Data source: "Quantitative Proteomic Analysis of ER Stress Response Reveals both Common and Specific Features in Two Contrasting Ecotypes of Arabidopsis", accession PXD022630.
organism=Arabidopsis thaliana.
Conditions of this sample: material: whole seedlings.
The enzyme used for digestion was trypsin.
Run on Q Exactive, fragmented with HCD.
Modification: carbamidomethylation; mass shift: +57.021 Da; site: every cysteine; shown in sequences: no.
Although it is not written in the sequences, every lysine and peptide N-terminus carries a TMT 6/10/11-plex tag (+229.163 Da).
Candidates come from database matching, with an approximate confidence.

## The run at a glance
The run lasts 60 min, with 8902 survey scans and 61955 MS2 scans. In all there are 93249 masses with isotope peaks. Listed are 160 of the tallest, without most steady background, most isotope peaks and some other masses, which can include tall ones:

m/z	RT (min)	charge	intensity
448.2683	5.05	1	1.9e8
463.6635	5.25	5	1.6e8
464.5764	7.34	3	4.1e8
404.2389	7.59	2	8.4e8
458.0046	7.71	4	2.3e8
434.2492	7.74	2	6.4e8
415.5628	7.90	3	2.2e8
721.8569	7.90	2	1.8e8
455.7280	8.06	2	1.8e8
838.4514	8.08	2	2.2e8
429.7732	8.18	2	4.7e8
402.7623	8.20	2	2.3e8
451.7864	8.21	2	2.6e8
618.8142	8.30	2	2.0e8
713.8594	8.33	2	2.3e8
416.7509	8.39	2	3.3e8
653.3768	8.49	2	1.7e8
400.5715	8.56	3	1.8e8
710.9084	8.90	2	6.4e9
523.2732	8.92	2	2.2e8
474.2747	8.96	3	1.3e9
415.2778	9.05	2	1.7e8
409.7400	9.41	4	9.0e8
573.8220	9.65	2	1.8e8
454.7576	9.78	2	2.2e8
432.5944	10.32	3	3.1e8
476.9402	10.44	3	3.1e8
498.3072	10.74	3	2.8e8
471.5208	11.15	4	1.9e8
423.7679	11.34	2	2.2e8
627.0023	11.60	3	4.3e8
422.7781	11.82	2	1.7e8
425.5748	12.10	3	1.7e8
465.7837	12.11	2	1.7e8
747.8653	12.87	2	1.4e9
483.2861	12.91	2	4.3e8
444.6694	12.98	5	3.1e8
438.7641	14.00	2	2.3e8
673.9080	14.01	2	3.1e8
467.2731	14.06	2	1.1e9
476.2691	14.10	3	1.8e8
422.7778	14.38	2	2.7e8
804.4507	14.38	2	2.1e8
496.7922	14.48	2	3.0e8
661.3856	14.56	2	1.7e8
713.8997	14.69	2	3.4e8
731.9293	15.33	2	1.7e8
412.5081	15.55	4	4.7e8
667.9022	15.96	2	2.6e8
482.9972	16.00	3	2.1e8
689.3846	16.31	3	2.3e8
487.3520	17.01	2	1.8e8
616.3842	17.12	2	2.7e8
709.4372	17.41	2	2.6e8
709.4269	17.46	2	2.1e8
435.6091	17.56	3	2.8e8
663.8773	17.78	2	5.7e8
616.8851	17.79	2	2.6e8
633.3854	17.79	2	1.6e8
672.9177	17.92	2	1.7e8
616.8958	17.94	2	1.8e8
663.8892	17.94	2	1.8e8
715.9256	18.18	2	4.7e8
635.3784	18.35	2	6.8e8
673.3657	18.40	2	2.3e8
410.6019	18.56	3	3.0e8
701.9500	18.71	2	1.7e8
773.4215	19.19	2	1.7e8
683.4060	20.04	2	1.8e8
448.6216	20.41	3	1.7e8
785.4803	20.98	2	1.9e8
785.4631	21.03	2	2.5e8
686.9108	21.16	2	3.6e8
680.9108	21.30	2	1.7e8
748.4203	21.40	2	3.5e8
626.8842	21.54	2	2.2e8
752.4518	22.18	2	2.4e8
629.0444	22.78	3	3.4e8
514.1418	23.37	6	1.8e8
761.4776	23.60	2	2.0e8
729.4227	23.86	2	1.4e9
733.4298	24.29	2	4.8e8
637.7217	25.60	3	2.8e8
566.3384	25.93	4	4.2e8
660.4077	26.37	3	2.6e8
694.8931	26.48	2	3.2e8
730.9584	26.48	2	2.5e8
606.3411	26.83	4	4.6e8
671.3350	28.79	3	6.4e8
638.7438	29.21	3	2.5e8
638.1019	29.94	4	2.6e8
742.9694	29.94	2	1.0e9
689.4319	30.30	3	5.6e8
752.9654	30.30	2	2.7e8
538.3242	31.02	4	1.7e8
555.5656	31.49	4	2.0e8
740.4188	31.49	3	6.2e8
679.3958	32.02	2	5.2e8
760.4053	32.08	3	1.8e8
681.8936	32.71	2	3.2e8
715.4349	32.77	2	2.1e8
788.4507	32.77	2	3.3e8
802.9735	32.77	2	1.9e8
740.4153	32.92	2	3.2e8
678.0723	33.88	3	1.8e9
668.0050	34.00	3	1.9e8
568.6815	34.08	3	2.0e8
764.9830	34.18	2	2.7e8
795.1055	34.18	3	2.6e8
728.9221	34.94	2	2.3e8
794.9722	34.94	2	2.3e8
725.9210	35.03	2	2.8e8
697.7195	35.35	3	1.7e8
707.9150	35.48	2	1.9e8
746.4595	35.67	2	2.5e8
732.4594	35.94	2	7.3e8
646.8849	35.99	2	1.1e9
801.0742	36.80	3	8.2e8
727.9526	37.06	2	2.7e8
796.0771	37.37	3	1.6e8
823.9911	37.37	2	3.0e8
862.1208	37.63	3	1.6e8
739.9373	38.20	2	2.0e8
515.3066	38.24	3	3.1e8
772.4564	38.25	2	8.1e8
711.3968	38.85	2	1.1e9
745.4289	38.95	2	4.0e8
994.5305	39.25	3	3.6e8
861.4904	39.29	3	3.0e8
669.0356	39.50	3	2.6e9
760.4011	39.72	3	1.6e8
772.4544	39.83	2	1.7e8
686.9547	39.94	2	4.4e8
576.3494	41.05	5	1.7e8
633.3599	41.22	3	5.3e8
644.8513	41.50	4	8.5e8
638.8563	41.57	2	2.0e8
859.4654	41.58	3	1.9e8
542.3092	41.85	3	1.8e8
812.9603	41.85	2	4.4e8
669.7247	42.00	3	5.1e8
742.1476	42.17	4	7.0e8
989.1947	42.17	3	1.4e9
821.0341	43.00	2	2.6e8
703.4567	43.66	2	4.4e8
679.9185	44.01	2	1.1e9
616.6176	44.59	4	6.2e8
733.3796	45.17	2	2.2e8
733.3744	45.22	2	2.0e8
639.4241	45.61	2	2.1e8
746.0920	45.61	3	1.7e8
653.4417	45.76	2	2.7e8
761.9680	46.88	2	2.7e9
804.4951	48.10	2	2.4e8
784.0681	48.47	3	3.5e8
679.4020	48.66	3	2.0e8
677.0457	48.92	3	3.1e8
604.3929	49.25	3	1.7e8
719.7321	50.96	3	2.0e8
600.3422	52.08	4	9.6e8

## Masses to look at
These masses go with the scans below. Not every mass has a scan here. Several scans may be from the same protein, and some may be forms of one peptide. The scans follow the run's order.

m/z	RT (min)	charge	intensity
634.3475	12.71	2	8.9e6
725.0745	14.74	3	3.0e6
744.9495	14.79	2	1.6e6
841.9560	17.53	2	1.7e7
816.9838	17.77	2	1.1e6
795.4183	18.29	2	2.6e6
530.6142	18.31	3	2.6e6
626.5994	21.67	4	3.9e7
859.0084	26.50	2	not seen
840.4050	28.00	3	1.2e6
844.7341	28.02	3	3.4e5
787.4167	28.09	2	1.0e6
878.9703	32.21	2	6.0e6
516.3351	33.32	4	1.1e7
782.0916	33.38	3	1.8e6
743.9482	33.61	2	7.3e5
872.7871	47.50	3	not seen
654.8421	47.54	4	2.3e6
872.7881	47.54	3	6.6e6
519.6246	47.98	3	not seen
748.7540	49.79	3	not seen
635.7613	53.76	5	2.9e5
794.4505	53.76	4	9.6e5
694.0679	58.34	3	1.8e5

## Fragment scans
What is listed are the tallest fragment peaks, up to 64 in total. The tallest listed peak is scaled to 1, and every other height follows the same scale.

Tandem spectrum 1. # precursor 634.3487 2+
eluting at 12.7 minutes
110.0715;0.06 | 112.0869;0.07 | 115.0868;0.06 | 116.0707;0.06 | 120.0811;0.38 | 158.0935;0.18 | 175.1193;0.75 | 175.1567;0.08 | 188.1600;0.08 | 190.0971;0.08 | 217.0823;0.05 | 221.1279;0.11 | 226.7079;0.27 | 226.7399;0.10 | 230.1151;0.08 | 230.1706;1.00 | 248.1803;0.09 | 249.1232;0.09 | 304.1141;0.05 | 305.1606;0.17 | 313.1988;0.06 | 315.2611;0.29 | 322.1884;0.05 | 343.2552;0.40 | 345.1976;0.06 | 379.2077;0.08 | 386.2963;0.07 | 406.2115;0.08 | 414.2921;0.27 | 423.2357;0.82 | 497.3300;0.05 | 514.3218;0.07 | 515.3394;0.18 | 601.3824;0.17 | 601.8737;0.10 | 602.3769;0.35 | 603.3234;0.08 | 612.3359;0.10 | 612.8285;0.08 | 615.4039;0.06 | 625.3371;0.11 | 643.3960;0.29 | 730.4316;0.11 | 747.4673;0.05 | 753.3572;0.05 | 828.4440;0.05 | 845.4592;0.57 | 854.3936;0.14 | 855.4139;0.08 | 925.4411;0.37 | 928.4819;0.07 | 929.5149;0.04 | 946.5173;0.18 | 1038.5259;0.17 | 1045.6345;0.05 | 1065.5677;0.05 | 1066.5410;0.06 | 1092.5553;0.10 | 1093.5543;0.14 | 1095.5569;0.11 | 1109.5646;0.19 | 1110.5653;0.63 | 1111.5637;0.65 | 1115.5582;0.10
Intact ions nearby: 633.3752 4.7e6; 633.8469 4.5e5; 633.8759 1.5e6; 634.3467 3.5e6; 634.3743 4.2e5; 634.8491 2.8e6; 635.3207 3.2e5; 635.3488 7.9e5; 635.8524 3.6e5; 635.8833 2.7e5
Annotation: y1 +R (175.1193); y2 +F (322.1884); y3 +T (423.2357); y6 +QSD (753.3572); y8 +AT (925.4411); b1 +L (343.2552); b2 +A (414.2921); b3 +T (515.3394); b4 +Q (643.3960); b5 +S (730.4316); b6 +D (845.4592); y1-NH3 (158.0935); y2-NH3 (305.1606); y3-NH3 (406.2115); b3-H2O (497.3300); a1 (315.2611); a2 (386.2963); a4 (615.4039); precursor-H2O++ (625.3371); int(DT) (217.0823); int(TF-CO) (221.1279); int(TQ) (230.1151); int(TF) (249.1232); int(SDT) (304.1141); imm(R-NH3) (112.0869); imm(F) (120.0811); tag ion (230.1706)
Likeliest peptide: LATQSDTFR
Est. probability: 0.99

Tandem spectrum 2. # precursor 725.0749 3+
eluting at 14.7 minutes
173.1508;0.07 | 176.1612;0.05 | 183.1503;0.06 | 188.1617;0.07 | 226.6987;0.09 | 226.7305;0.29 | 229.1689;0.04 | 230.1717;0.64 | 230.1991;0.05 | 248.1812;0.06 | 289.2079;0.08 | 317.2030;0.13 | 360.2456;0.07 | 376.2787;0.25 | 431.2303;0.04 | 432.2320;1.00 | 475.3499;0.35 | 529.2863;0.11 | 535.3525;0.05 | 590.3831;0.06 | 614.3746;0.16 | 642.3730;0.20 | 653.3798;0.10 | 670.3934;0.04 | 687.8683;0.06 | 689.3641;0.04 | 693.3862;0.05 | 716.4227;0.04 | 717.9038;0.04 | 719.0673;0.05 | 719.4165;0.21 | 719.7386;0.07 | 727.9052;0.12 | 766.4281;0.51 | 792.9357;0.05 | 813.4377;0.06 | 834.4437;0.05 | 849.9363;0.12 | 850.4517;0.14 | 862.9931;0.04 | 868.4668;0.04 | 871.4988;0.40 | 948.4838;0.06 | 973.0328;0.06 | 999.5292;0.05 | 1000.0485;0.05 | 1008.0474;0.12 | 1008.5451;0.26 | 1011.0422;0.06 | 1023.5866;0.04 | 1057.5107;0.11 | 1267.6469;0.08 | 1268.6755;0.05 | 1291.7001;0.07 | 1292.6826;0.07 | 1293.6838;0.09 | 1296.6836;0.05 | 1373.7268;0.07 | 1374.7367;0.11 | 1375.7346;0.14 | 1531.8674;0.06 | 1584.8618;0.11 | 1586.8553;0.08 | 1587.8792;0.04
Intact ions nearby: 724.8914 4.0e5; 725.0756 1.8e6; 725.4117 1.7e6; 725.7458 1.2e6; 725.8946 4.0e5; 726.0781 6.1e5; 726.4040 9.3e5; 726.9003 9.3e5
Annotation: y1 +K (376.2787); y2 +V (475.3499); y3 +D (590.3831); y4 +E (719.4165); y5 +D (834.4437); y6 +N (948.4838); y7++ +K (653.3798); y8++ +E (717.9038); y9 +P (1531.8674); y9++ (766.4281); y11++ +PI (871.4988); b1 +S (317.2030); b2 +D (432.2320); b3 +P (529.2863); b4 +I (642.3730); b6 +PE (868.4668); b8++ +KN (670.3934); b9++ +D (727.9052); b11++ +ED (849.9363); y11-NH3++ (862.9931); b6-H2O (850.4517); a1 (289.2079); a4 (614.3746); precursor-H2O+++ (719.0673); int(PEKND) (813.4377); tag ion (230.1717)
Likeliest peptide: SDPIPEKNDEDVK
Est. probability: 0.99

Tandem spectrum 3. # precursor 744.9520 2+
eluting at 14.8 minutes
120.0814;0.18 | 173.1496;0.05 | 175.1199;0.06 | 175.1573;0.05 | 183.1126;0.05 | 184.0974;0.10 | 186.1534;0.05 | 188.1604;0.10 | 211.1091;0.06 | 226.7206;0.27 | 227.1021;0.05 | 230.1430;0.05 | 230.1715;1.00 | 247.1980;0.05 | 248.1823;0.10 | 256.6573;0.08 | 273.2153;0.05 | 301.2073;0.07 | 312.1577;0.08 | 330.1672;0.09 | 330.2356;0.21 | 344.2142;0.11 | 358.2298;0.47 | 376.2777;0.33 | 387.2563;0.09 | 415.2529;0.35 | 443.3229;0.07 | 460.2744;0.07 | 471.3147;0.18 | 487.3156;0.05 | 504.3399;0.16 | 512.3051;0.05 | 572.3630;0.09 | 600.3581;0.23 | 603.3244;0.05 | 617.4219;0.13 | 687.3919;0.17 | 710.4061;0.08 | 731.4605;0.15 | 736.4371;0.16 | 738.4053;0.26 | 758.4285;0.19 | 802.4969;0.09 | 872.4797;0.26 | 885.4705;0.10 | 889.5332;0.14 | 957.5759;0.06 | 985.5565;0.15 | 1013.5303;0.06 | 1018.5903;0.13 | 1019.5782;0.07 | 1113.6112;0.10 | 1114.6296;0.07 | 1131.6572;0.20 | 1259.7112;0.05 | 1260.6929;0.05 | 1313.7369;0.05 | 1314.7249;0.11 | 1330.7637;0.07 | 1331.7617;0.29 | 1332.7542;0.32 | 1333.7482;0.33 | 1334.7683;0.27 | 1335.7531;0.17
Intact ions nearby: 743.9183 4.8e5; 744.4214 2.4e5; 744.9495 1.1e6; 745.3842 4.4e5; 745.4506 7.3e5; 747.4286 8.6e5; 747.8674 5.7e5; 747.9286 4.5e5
Annotation: y1 +K (376.2777); y2 +Q (504.3399); y3 +L (617.4219); y4 +N (731.4605); y5 +A (802.4969); y6 +S (889.5332); y7 +E (1018.5903); y8 +L (1131.6572); b1 +Q (358.2298); b2 +L (471.3147); b3 +E (600.3581); b4 +S (687.3919); b5 +A (758.4285); b6 +N (872.4797); b7 +L (985.5565); b8 +Q (1113.6112); y2-NH3 (487.3156); y8-NH3 (1114.6296); a1 (330.2356); a2 (443.3229); a3 (572.3630); precursor-NH3++ (736.4371); int(LES-H2O) (312.1577); int(LES) (330.1672); tag ion (230.1715); y7 13C (1019.5782)
Likeliest peptide: QLESANLQK
Est. probability: 0.99

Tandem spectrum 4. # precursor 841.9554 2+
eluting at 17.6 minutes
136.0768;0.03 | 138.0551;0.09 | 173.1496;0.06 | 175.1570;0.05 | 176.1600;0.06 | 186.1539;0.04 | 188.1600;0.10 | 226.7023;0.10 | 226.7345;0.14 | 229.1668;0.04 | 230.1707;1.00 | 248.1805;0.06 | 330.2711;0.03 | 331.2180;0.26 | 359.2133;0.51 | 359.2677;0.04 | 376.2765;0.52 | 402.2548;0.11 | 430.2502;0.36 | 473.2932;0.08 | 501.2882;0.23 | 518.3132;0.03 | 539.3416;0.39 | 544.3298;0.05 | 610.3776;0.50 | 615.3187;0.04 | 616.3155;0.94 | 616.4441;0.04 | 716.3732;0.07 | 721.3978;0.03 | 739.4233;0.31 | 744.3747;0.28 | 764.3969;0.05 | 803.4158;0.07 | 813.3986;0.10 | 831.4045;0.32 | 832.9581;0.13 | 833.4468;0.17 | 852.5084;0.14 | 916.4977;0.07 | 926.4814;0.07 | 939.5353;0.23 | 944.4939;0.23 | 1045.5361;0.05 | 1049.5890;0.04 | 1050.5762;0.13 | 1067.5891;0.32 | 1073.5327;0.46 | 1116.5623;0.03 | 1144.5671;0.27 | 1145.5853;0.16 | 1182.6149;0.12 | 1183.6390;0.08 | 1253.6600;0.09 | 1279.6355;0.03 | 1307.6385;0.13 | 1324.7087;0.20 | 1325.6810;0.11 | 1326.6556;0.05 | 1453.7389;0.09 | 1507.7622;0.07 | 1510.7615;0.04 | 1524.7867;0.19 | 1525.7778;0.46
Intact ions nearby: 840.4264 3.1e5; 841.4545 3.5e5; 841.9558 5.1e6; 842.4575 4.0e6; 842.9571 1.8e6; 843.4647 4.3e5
Annotation: y1 +K (376.2765); y2 +Y (539.3416); y3 +A (610.3776); y4 +E (739.4233); y5 +L (852.5084); y6 +S (939.5353); y7 +Q (1067.5891); y8 +D (1182.6149); y9 +A (1253.6600); y10 +A (1324.7087); b1 +E (359.2133); b2 +A (430.2502); b3 +A (501.2882); b4 +D (616.3155); b5 +Q (744.3747); b6 +S (831.4045); b7 +L (944.4939); b8 +E (1073.5327); b9 +A (1144.5671); b10 +Y (1307.6385); y7-H2O (1049.5890); y7-NH3 (1050.5762); b6-H2O (813.3986); b7-H2O (926.4814); a1 (331.2180); a2 (402.2548); a3 (473.2932); a5 (716.3732); a6 (803.4158); a7 (916.4977); a8 (1045.5361); a9 (1116.5623); a10 (1279.6355); precursor-H2O++ (832.9581); precursor-NH3++ (833.4468); imm(Y) (136.0768); tag ion (230.1707); b9 13C (1145.5853)
Likeliest peptide: EAADQSLEAYK
Est. probability: 0.90

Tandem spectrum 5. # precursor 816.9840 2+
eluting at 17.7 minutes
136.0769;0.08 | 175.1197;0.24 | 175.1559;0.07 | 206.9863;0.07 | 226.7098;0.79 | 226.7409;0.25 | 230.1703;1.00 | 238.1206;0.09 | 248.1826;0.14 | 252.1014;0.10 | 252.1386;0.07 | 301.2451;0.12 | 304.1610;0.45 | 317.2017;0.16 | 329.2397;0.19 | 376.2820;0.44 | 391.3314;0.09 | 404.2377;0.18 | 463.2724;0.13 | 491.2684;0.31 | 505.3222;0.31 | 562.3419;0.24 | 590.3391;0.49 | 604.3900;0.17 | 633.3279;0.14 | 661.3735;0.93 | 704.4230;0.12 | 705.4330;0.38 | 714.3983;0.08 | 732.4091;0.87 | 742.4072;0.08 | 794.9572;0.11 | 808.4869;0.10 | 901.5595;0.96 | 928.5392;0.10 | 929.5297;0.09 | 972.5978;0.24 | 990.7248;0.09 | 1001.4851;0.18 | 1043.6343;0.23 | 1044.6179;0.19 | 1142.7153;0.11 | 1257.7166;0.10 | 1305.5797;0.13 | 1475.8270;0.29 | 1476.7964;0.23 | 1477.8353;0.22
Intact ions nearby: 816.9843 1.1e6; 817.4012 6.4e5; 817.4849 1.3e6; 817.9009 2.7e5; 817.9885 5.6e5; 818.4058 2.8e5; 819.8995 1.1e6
Annotation: y1 +K (376.2820); y2 +E (505.3222); y3 +V (604.3900); y4 +T (705.4330); y6 +PV (901.5595); y7 +A (972.5978); y8 +A (1043.6343); y9 +V (1142.7153); b1 +S (317.2017); b2 +S (404.2377); b3 +S (491.2684); b4 +V (590.3391); b5 +A (661.3735); b6 +A (732.4091); b8 +PV (928.5392); b11 +TVE (1257.7166); b6-H2O (714.3983); a3 (463.2724); a4 (562.3419); a6 (704.4230); precursor-NH3++ (808.4869); tag ion (230.1703); b8 13C (929.5297)
Likeliest peptide: SSSVAAPVTVEK
Est. probability: 0.90

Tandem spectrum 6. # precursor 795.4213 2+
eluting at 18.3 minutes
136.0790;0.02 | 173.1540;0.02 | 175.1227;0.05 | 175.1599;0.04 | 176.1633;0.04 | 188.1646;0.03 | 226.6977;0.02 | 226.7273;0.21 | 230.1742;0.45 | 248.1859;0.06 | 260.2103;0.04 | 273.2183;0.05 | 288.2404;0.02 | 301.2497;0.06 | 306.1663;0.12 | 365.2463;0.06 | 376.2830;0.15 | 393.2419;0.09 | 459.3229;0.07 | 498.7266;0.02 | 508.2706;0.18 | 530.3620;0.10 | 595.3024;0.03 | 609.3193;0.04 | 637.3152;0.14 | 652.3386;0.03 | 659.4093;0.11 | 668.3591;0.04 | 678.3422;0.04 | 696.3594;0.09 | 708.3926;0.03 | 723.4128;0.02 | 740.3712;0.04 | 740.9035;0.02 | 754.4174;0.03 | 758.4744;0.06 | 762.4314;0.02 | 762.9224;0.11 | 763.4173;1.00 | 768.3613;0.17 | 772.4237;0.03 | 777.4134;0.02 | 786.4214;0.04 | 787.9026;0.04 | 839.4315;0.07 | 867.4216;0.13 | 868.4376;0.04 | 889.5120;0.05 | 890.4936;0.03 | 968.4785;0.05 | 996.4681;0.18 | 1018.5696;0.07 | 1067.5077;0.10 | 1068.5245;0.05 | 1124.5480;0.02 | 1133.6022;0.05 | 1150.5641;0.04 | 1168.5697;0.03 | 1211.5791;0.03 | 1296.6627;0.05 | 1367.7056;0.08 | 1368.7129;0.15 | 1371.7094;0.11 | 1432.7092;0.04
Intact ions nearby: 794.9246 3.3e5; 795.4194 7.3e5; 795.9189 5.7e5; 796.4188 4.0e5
Annotation: y1 +K (376.2830); y4 +EAM(ox) (723.4128); b1 +Y (393.2419); b2 +D (508.2706); b3 +E (637.3152); b4 +M (768.3613); b5 +V (867.4216); b6 +E (996.4681); b7 +A (1067.5077); y2-CH4SO (459.3229); y3-CH4SO (530.3620); y4-CH4SO (659.4093); y5-CH4SO (758.4744); y6-CH4SO (889.5120); y7-CH4SO (1018.5696); y8-CH4SO (1133.6022); b8-CH4SO (1150.5641); a1 (365.2463); a3 (609.3193); a4 (740.3712); a5 (839.4315); a6 (968.4785); precursor-CH4SO++ (763.4173); precursor-H2O++ (786.4214); imm(Y) (136.0790); tag ion (230.1742); b5 13C (868.4376); b7 13C (1068.5245)
Likeliest peptide: YDEMVEAM(ox)K
Est. probability: 0.99

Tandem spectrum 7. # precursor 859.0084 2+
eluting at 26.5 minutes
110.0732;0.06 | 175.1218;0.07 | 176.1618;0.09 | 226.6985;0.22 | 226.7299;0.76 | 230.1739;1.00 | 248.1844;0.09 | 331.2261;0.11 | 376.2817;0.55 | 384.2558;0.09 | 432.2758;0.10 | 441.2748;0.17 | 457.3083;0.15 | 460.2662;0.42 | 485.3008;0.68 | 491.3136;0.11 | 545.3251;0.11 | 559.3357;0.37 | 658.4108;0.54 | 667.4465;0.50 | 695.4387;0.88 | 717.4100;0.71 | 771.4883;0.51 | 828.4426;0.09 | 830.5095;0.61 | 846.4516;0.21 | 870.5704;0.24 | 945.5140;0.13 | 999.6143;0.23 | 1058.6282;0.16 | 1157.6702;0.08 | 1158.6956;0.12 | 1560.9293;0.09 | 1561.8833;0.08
Annotation: y1 +K (376.2817); y2 +D (491.3136); y4 +PE (717.4100); y5 +E (846.4516); y6 +V (945.5140); y7 +L (1058.6282); y8 +V (1157.6702); b1 +T (331.2261); b2 +E (460.2662); b3 +V (559.3357); b4 +V (658.4108); b5 +L (771.4883); b6 +V (870.5704); b7 +E (999.6143); y5-H2O (828.4426); a2 (432.2758); int(EVVL) (441.2748); tag ion (230.1739)
Likeliest peptide: TEVVLVEPEDK as its M+1 isotope
Est. probability: 0.99

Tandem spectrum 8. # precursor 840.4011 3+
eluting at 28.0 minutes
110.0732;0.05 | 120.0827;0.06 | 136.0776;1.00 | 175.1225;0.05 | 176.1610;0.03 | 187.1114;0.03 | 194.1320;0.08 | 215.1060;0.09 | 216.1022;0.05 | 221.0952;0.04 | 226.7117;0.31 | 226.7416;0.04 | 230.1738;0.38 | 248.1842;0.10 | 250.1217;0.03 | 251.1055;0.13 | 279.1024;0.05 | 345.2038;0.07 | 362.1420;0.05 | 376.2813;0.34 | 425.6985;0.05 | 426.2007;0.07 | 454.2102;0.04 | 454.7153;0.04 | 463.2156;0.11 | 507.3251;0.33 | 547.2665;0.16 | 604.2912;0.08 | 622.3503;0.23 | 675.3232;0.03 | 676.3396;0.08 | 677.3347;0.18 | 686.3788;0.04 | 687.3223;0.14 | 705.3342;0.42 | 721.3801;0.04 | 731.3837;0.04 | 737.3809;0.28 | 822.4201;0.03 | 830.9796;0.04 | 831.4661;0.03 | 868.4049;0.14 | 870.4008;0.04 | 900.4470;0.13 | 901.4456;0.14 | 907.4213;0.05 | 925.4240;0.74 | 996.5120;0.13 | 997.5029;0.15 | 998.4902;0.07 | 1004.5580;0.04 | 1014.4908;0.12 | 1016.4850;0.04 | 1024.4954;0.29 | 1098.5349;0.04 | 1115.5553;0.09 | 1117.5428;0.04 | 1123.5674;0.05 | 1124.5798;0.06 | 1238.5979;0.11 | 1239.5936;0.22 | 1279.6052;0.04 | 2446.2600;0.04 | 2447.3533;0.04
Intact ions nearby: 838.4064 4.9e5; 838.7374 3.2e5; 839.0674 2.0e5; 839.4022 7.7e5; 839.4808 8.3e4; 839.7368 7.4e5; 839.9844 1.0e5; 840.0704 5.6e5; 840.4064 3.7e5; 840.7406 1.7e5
Annotation: y1 +K (376.2813); y2 +M (507.3251); y3 +D (622.3503); y4 +D (737.3809); y5 +Y (900.4470); y6 +N (1014.4908); y7 +T (1115.5553); b1 +D (345.2038); b3 +SD (547.2665); b4 +G (604.2912); b5 +T (705.3342); b6 +Y (868.4049); b7 +G (925.4240); b8 +V (1024.4954); b9 +V (1123.5674); b10 +D (1238.5979); b5-H2O (687.3223); b7-H2O (907.4213); a5 (677.3347); a8 (996.5120); int(VD-CO) (187.1114); int(VD) (215.1060); int(TN) (216.1022); int(YG) (221.0952); int(DY-CO) (251.1055); int(DY) (279.1024); imm(Y) (136.0776); tag ion (230.1738); y5 13C (901.4456); a8 13C (997.5029); a8 13C2 (998.4902); b9 13C (1124.5798); b10 13C (1239.5936)
Likeliest peptide: DSDGTYGVVDYTNYDDMK as its M+3 isotope
Est. probability: 0.95

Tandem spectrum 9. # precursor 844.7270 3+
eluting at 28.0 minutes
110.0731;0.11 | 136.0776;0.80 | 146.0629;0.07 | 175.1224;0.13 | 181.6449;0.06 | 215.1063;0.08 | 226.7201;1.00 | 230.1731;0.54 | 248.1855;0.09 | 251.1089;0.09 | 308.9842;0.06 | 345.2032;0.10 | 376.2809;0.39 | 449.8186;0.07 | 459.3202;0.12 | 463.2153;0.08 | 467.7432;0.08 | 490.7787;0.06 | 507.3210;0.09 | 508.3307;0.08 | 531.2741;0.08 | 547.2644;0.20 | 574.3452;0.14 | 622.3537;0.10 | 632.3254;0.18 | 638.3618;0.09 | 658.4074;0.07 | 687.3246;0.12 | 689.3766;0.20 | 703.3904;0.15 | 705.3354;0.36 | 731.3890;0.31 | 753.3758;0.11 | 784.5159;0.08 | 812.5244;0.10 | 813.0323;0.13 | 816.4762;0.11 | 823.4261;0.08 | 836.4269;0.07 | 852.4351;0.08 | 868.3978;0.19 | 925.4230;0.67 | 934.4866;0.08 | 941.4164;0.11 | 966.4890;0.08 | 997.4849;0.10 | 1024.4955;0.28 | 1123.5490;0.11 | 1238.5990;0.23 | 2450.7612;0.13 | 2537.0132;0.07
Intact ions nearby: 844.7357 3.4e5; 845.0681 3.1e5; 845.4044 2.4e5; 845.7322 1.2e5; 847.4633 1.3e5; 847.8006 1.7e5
Annotation: y1 +K (376.2809); y4 +DDM(ox) (753.3758); b1 +D (345.2032); b3 +SD (547.2644); b5 +GT (705.3354); b6 +Y (868.3978); b7 +G (925.4230); b8 +V (1024.4955); b9 +V (1123.5490); b10 +D (1238.5990); y2-CH4SO (459.3202); y3-CH4SO (574.3452); y4-CH4SO (689.3766); y5-CH4SO (852.4351); y6-CH4SO (966.4890); b5-H2O (687.3246); int(VD) (215.1063); imm(Y) (136.0776); tag ion (230.1731)
Likeliest peptide: DSDGTYGVVDYTNYDDM(ox)K
Est. probability: 0.99

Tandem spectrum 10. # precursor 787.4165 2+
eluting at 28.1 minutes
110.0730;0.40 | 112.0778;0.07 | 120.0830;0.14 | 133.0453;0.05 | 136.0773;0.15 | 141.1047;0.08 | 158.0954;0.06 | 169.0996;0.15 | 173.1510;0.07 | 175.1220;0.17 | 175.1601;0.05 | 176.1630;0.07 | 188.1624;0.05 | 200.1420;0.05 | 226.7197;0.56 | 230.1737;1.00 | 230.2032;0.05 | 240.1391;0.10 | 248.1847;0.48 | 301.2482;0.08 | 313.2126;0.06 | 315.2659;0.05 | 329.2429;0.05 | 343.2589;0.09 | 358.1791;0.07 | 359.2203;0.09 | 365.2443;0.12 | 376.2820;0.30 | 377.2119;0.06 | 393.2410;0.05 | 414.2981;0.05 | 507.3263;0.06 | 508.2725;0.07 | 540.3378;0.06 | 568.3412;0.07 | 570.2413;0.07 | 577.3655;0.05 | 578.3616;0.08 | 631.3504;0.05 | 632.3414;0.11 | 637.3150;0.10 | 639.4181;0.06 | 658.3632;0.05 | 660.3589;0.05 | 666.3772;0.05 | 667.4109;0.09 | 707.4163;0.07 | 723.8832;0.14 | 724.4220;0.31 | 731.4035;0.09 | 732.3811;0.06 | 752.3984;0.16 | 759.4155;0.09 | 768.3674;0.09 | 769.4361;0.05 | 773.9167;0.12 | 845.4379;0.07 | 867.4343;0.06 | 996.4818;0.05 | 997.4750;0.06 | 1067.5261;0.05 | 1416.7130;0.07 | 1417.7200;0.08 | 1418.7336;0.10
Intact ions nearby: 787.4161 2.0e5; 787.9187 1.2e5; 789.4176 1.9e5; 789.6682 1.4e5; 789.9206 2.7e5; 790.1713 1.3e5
Compared with scan 6, this peptide measures about 16.01 Da lighter. Shared peaks include scan 6's b1, b2, b3, b4, b5, b6, b7 and y1. Shifted by that mass: that scan's y4 to 707.4163.
Annotation: y1 +K (376.2820); y2 +M (507.3263); y3 +A (578.3616); y4 +E (707.4163); b1 +Y (393.2410); b2 +D (508.2725); b3 +E (637.3150); b4 +M (768.3674); b5 +V (867.4343); b6 +E (996.4818); b7 +A (1067.5261); a1 (365.2443); imm(Y) (136.0773); tag ion (230.1737); b6 13C (997.4750)
Likeliest peptide: YDEMVEAMK
Est. probability: 0.99

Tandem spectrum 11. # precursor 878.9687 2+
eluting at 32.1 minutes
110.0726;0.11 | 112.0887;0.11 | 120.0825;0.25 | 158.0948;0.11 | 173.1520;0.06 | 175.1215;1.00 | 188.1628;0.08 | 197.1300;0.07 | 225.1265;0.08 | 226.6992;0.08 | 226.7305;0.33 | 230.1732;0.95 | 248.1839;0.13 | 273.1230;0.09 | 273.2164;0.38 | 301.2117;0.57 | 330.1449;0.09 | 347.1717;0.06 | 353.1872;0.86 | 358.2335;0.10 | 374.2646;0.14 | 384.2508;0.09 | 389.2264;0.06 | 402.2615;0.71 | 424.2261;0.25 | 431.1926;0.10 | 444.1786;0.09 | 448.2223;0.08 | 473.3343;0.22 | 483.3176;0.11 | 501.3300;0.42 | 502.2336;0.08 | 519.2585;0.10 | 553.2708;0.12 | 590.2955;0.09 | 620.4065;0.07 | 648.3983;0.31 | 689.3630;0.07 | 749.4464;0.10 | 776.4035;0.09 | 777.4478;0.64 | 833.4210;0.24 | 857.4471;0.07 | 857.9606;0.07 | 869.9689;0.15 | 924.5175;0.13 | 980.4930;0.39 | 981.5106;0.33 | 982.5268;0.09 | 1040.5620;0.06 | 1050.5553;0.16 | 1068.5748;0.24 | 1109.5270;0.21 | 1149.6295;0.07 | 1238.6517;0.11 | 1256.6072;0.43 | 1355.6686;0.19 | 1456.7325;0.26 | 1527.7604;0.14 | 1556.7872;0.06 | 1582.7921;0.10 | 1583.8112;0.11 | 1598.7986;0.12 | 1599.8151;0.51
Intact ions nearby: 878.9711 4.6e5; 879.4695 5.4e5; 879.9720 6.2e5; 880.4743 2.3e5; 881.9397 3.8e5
Annotation: y1 +R (175.1215); y3 +GD (347.1717); y4 +T (448.2223); y5 +A (519.2585); y6 +A (590.2955); y7 +V (689.3630); y8 +S (776.4035); y9 +G (833.4210); y10 +F (980.4930); y11 +E (1109.5270); y12 +F (1256.6072); y13 +V (1355.6686); y14 +T (1456.7325); b1 +A (301.2117); b2 +T (402.2615); b3 +V (501.3300); b4 +F (648.3983); b5 +E (777.4478); b6 +F (924.5175); b8 +GS (1068.5748); b14 (1582.7921); y1-NH3 (158.0948); y2-NH3 (273.1230); y3-NH3 (330.1449); y4-NH3 (431.1926); y5-NH3 (502.2336); b2-H2O (384.2508); b3-H2O (483.3176); b8-H2O (1050.5553); b9-H2O (1149.6295); a1 (273.2164); a2 (374.2646); a3 (473.3343); a4 (620.4065); a5 (749.4464); a8 (1040.5620); precursor-H2O++ (869.9689); imm(R-NH3) (112.0887); imm(F) (120.0825); tag ion (230.1732); y10 13C (981.5106); y10 13C2 (982.5268); b14 13C (1583.8112)
Likeliest peptide: ATVFEFGSVAATGDR
Est. probability: 0.99

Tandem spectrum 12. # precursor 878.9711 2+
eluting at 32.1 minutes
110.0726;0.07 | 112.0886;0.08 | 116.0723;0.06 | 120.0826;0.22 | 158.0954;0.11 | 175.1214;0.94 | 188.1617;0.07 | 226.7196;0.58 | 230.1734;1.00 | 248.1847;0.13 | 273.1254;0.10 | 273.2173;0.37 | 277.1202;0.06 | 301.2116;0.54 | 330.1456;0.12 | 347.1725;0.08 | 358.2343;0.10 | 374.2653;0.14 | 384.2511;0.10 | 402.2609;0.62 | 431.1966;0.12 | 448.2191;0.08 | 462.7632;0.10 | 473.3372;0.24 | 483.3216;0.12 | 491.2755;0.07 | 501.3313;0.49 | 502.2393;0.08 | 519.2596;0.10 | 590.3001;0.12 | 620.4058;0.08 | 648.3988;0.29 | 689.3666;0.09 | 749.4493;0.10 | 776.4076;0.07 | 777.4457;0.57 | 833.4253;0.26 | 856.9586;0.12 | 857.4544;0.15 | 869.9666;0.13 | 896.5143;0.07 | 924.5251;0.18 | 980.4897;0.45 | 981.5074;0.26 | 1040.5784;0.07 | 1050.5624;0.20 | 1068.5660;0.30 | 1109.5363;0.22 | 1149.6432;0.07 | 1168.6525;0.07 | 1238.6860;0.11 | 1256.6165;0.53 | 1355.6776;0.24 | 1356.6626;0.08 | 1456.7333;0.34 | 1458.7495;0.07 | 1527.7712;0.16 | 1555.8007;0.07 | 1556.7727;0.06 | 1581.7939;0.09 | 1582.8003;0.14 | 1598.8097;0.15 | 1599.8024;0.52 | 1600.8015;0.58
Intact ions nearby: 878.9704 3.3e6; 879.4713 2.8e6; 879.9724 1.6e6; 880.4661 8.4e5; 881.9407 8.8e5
Same precursor as scan 11 and at about the same time. Recurring here: that scan's y7, y8, y9, y10, y11, y12, y13 and y14.
Annotation: y1 +R (175.1214); y3 +GD (347.1725); y4 +T (448.2191); y5 +A (519.2596); y6 +A (590.3001); y7 +V (689.3666); y8 +S (776.4076); y9 +G (833.4253); y10 +F (980.4897); y11 +E (1109.5363); y12 +F (1256.6165); y13 +V (1355.6776); y14 +T (1456.7333); b1 +A (301.2116); b2 +T (402.2609); b3 +V (501.3313); b4 +F (648.3988); b5 +E (777.4457); b6 +F (924.5251); b8 +GS (1068.5660); b10 +VA (1238.6860); b14 (1582.8003); y1-NH3 (158.0954); y2-NH3 (273.1254); y3-NH3 (330.1456); y4-NH3 (431.1966); y5-NH3 (502.2393); b2-H2O (384.2511); b3-H2O (483.3216); b8-H2O (1050.5624); b9-H2O (1149.6432); a1 (273.2173); a2 (374.2653); a3 (473.3372); a4 (620.4058); a5 (749.4493); a6 (896.5143); a8 (1040.5784); precursor-H2O++ (869.9666); int(FE) (277.1202); imm(R-NH3) (112.0886); imm(F) (120.0826); tag ion (230.1734); y10 13C (981.5074); y13 13C (1356.6626)
Likeliest peptide: ATVFEFGSVAATGDR
Est. probability: 0.99

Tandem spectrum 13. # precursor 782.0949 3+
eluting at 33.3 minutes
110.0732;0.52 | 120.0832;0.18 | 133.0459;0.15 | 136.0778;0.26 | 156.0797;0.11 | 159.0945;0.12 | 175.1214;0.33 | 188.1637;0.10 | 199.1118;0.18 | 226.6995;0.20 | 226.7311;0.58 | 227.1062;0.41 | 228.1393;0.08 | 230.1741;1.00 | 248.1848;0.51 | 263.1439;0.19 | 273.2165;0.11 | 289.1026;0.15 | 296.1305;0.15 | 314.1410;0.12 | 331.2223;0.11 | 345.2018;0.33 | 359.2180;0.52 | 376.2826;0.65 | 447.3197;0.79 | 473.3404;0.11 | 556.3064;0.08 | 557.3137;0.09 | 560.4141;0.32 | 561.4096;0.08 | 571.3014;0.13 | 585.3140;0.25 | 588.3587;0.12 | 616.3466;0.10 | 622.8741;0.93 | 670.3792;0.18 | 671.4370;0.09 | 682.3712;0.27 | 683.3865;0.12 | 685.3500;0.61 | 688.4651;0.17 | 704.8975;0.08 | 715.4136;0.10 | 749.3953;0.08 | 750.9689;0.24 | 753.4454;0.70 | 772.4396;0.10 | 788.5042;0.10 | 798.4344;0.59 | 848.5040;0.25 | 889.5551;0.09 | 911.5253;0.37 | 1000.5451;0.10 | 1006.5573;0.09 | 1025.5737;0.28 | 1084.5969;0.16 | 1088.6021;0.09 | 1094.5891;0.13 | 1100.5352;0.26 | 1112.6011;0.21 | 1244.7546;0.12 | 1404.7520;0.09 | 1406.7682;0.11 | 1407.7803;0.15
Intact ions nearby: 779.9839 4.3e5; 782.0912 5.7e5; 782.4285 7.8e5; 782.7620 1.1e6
Annotation: y1 +K (376.2826); y2 +A (447.3197); y3 +L (560.4141); y4 +Q (688.4651); y5 +C (848.5040); y7 +SA (1006.5573); b2 +YY (556.3064); b3 +E (685.3500); b4 +I (798.4344); b5 +L (911.5253); b6 +N (1025.5737); b7 +S (1112.6011); y4-NH3 (671.4370); b7-H2O (1094.5891); a7 (1084.5969); int(SPE-H2O) (296.1305); int(SPE) (314.1410); imm(C(cam)) (133.0459); imm(Y) (136.0778); tag ion (230.1741); y3 13C (561.4096)
Likeliest peptide: YYEILNSPESACQLAK
Est. probability: 0.99

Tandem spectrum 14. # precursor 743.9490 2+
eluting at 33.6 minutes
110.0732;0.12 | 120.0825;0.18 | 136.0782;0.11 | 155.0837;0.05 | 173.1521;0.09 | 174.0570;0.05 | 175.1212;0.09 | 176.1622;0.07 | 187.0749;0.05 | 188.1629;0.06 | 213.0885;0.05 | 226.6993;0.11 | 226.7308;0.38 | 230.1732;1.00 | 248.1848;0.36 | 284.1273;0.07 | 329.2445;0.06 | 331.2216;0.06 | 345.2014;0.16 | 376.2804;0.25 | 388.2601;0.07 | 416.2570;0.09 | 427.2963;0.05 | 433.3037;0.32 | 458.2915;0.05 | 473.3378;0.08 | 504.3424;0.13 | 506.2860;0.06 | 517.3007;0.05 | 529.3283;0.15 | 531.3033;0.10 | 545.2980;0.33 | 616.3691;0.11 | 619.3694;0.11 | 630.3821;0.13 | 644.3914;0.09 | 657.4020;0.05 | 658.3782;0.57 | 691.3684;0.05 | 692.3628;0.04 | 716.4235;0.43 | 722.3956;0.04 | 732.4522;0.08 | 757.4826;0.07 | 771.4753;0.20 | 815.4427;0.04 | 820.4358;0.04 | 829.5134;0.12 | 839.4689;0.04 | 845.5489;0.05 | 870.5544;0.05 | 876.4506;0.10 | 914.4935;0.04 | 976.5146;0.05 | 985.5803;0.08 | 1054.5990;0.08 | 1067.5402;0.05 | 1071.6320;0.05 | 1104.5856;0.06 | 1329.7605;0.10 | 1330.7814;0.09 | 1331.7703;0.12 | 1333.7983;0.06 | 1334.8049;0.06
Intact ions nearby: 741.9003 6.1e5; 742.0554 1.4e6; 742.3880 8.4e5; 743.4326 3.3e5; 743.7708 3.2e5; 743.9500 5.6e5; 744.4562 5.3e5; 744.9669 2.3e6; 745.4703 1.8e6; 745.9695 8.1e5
Annotation: y1 +K (376.2804); y2 +G (433.3037); y4 +AD (619.3694); y5 +P (716.4235); y6 +L (829.5134); y8 +EI (1071.6320); b1 +W (416.2570); b2 +E (545.2980); b3 +I (658.3782); b4 +L (771.4753); b7 +PAD (1054.5990); y3-NH3 (531.3033); a1 (388.2601); a2 (517.3007); a3 (630.3821); int(PAD) (284.1273); tag ion (230.1732)
Likeliest peptide: WEILPADGK
Est. probability: 0.99

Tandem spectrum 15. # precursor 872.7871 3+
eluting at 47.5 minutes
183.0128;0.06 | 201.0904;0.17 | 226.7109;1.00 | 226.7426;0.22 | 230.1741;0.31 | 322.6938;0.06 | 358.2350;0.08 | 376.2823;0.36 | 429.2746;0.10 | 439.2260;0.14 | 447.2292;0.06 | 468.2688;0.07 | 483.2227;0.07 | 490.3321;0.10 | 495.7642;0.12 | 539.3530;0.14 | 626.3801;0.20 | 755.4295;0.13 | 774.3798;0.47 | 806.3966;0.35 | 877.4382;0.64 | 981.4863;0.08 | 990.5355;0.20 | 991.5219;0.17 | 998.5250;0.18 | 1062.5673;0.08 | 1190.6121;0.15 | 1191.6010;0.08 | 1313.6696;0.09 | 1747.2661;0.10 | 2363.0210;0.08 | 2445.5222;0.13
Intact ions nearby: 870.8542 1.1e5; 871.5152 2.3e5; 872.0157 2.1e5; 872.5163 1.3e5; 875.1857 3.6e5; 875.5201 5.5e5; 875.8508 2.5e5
Annotation: y1 +K (376.2823); y2 +Y (539.3530); y3 +S (626.3801); y4 +E (755.4295); y6 +NE (998.5250); y9 +DSL (1313.6696); b1 +Q (358.2350); b2 +A (429.2746); b5 +FDD (806.3966); b6 +A (877.4382); b7 +I (990.5355); b9 +AE (1190.6121); y6-NH3 (981.4863); int(AE) (201.0904); tag ion (230.1741); b9 13C (1191.6010)
Likeliest peptide: QAFDDAIAELDSLNEESYK
Est. probability: 0.99

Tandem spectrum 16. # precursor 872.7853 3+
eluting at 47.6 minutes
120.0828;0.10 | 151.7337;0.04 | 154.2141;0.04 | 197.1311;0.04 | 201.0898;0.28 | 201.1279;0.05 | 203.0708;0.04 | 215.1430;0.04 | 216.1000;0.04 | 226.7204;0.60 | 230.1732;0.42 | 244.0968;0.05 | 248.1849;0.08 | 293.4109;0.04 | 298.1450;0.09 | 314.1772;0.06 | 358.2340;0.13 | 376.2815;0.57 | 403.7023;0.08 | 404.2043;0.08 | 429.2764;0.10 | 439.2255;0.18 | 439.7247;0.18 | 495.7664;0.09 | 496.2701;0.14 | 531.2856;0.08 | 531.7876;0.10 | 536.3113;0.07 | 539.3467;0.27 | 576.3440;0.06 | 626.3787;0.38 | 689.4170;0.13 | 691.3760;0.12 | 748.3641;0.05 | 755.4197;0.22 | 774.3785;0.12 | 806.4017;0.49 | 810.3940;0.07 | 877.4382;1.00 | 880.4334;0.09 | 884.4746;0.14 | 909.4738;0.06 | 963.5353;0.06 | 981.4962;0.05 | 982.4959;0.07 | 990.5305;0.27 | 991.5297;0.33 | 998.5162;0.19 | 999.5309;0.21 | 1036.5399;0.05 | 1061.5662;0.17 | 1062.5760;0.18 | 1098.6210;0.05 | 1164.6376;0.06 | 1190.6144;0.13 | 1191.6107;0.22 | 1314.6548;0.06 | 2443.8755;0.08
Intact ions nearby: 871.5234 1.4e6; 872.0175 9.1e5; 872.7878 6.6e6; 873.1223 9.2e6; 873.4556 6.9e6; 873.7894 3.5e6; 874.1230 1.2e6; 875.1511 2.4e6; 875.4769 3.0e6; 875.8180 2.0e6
The same precursor as scan 15 and at about the same time. The peaks in common include that scan's b6, b7, b9, y1, y2, y3, y4 and y6.
Annotation: y1 +K (376.2815); y2 +Y (539.3467); y3 +S (626.3787); y4 +E (755.4197); y5 +E (884.4746); y6 +N (998.5162); b1 +Q (358.2340); b2 +A (429.2764); b3 +F (576.3440); b4 +D (691.3760); b5 +D (806.4017); b6 +A (877.4382); b7 +I (990.5305); b8 +A (1061.5662); b9 +E (1190.6144); y6-NH3 (981.4962); int(AE) (201.0898); int(SL) (201.1279); int(DS) (203.0708); int(NE-CO) (216.1000); int(NE) (244.0968); int(IAE) (314.1772); imm(F) (120.0828); tag ion (230.1732); y6-NH3 13C (982.4959); b7 13C (991.5297); y6 13C (999.5309); b8 13C (1062.5760)
Likeliest peptide: QAFDDAIAELDSLNEESYK
Est. probability: 0.99

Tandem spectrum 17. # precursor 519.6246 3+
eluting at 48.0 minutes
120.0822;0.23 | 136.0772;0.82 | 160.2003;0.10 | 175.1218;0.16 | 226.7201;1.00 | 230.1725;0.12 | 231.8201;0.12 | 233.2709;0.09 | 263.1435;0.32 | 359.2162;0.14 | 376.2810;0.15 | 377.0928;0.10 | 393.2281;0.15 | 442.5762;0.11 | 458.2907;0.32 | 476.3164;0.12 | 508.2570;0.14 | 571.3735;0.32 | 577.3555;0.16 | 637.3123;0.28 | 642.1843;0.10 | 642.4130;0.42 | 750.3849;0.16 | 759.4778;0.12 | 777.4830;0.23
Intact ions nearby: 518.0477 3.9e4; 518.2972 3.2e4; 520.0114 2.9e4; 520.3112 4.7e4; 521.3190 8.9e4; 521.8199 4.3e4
Annotation: y1 +R (175.1218); y3 +FA (393.2281); y4 +D (508.2570); y5 +E (637.3123); y6 +L (750.3849); b1 +E (359.2162); b2 +V (458.2907); b3 +L (571.3735); b4 +A (642.4130); imm(F) (120.0822); imm(Y) (136.0772); tag ion (230.1725)
Likeliest peptide: EVLAYLEDFAR as its M+2 isotope
Est. probability: 0.99

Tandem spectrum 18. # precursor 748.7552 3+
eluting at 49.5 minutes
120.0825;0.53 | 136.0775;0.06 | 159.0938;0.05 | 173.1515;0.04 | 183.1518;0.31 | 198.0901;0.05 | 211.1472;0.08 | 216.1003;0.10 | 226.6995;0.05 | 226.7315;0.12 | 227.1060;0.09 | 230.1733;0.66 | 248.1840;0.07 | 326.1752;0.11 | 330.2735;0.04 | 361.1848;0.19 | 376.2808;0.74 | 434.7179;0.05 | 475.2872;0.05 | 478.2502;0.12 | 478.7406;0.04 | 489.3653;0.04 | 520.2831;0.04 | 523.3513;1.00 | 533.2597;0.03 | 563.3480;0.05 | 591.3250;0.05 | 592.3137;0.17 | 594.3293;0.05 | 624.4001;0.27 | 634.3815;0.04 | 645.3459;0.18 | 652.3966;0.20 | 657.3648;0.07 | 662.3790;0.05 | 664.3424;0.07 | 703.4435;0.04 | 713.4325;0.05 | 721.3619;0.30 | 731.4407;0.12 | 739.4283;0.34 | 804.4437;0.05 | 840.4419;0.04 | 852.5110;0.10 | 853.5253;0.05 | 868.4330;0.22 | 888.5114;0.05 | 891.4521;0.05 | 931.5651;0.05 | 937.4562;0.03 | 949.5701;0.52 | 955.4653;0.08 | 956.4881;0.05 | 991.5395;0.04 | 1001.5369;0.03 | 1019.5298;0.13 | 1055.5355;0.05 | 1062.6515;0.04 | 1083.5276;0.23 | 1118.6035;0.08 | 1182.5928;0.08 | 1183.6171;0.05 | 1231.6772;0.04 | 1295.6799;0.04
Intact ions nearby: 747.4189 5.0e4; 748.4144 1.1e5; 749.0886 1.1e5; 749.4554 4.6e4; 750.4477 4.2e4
Annotation: y1 +K (376.2808); y2 +F (523.3513); y3 +T (624.4001); y4 +D (739.4283); y5 +I (852.5110); y6 +P (949.5701); y6++ (475.2872); y7 +L (1062.6515); b3 +TM(ox)W (664.3424); b4 +G (721.3619); b5 +F (868.4330); b6 +S (955.4653); b7 +Q (1083.5276); b8 +V (1182.5928); b9 +L (1295.6799); y6-H2O (931.5651); b4-CH4SO (657.3648); b5-CH4SO (804.4437); b6-H2O (937.4562); b7-CH4SO (1019.5298); b8-CH4SO (1118.6035); b9-CH4SO (1231.6772); a5 (840.4419); a7 (1055.5355); int(LP-CO) (183.1518); int(SQ-H2O) (198.0901); int(LP) (211.1472); int(SQ) (216.1003); int(PID) (326.1752); imm(F) (120.0825); imm(W) (159.0938); tag ion (230.1733); y5 13C (853.5253)
Likeliest peptide: TM(ox)WGFSQVLPIDTFK
Est. probability: 0.99

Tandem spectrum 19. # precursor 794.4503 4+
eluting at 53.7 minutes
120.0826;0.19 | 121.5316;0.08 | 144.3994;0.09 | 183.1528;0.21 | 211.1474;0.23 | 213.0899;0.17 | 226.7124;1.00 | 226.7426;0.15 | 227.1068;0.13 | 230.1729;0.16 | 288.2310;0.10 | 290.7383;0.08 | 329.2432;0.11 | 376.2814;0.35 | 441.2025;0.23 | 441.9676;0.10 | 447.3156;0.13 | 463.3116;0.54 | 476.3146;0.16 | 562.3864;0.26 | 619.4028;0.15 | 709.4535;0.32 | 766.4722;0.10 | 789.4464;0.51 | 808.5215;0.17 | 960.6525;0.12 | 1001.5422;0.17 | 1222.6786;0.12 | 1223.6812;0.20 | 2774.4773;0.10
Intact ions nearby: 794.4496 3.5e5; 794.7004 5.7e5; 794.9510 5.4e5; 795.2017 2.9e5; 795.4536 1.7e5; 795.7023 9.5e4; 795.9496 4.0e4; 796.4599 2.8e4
Annotation: y1 +K (376.2814); y2 +S (463.3116); y3 +V (562.3864); y4 +F (709.4535); y5 +V (808.5215); b1 +V (329.2432); b2 +F (476.3146); b5 +PSE (789.4464); b7 +PD (1001.5422); int(IP-CO) (183.1528); int(IP) (211.1474); int(PD) (213.0899); int(EP) (227.1068); int(PDLD) (441.2025); imm(F) (120.0826); tag ion (230.1729)
Likeliest peptide: VFPSEPDLDATNIPLTEQGLVFVSK
Est. probability: 0.90

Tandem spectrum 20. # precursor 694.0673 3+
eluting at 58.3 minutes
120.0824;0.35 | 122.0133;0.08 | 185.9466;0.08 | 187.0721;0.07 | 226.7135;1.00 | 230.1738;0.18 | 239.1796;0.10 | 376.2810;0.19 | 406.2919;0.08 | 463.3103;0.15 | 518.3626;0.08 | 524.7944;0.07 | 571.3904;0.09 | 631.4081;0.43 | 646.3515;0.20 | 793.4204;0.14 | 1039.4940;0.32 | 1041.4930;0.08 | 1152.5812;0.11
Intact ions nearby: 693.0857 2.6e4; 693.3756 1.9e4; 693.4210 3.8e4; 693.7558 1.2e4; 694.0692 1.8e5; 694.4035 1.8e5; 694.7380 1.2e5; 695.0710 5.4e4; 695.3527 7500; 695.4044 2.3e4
Annotation: y1 +K (376.2810); y2 +S (463.3103); y4 +PA (631.4081); b4 (646.3515); b5 +F (793.4204); b7 +MD (1039.4940); b8 +L (1152.5812); imm(F) (120.0824); tag ion (230.1738)
Likeliest peptide: DMVAFMDLLLAPASK
Est. probability: 0.99

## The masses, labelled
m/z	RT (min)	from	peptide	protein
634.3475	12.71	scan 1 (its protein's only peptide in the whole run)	LATQSDTFR	FMOGS-OX5 (rests on one peptide)
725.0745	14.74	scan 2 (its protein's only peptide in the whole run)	SDPIPEKNDEDVK	PDIL1-4 (rests on one peptide)
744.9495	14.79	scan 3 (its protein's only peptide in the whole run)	QLESANLQK	GAUT8 (rests on one peptide)
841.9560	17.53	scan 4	EAADQSLEAYK	GRF10
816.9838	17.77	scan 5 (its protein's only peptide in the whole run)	SSSVAAPVTVEK	WAS/WASL-interacting family protein (F4HYQ1) (rests on one peptide)
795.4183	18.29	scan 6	YDEMVEAM(ox)K	GRF10 (or a close relative)
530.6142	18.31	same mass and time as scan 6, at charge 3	YDEMVEAM(ox)K	GRF10 (or a close relative)
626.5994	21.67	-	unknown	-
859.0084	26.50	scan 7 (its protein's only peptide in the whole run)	TEVVLVEPEDK as its M+1 isotope	FMOGS-OX5 (rests on one peptide)
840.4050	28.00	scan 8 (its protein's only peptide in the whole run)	DSDGTYGVVDYTNYDDMK as its M+3 isotope	SR34A (rests on one peptide)
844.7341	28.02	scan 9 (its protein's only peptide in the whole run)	DSDGTYGVVDYTNYDDM(ox)K	SR34A (rests on one peptide)
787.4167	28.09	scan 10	YDEMVEAMK	GRF10 (or a close relative)
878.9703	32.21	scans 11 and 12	ATVFEFGSVAATGDR	hypothetical protein (A0A7G2EYR4)
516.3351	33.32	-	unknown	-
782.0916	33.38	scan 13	YYEILNSPESACQLAK	GRF10
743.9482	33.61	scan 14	WEILPADGK	hypothetical protein (A0A7G2EYR4)
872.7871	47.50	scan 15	QAFDDAIAELDSLNEESYK	GRF10
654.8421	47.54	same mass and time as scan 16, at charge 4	QAFDDAIAELDSLNEESYK	GRF10
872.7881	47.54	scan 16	QAFDDAIAELDSLNEESYK	GRF10
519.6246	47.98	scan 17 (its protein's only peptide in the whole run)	EVLAYLEDFAR as its M+2 isotope	FMOGS-OX5 (rests on one peptide)
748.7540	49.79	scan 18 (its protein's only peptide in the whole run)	TM(ox)WGFSQVLPIDTFK	MATH domain-containing protein (A0A384KW99) (rests on one peptide)
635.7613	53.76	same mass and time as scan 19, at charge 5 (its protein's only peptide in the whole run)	VFPSEPDLDATNIPLTEQGLVFVSK	GRH1 (rests on one peptide)
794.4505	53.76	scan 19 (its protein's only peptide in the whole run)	VFPSEPDLDATNIPLTEQGLVFVSK	GRH1 (rests on one peptide)
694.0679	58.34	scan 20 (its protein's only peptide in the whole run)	DMVAFMDLLLAPASK	Pyridine nucleotide-disulfide oxidoreductase domain-containing protein 2 (A0A178UB47) (rests on one peptide)

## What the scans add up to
- Scans 1, 7 and 17: 3 peptides of Flavin-containing monooxygenase FMO GS-OX5 (FMOGS-OX5, A8MRX0). These scans cover residues 113-123, 135-145 and 419-427 of its 459 residues.
- Scans 4, 6, 10, 13, 15 and 16: 4 peptides of 14-3-3-like protein GF14 epsilon (GRF10, P48347). These scans cover residues 21-29, 144-154 and 182-216 of its 254 residues. 1 of the peptides could also come from a close relative.
- Scans 11, 12 and 14: 2 peptides of hypothetical protein (AT9943_LOCUS14073, A0A7G2EYR4). These scans cover residues 441-455 and 473-481 of its 490 residues.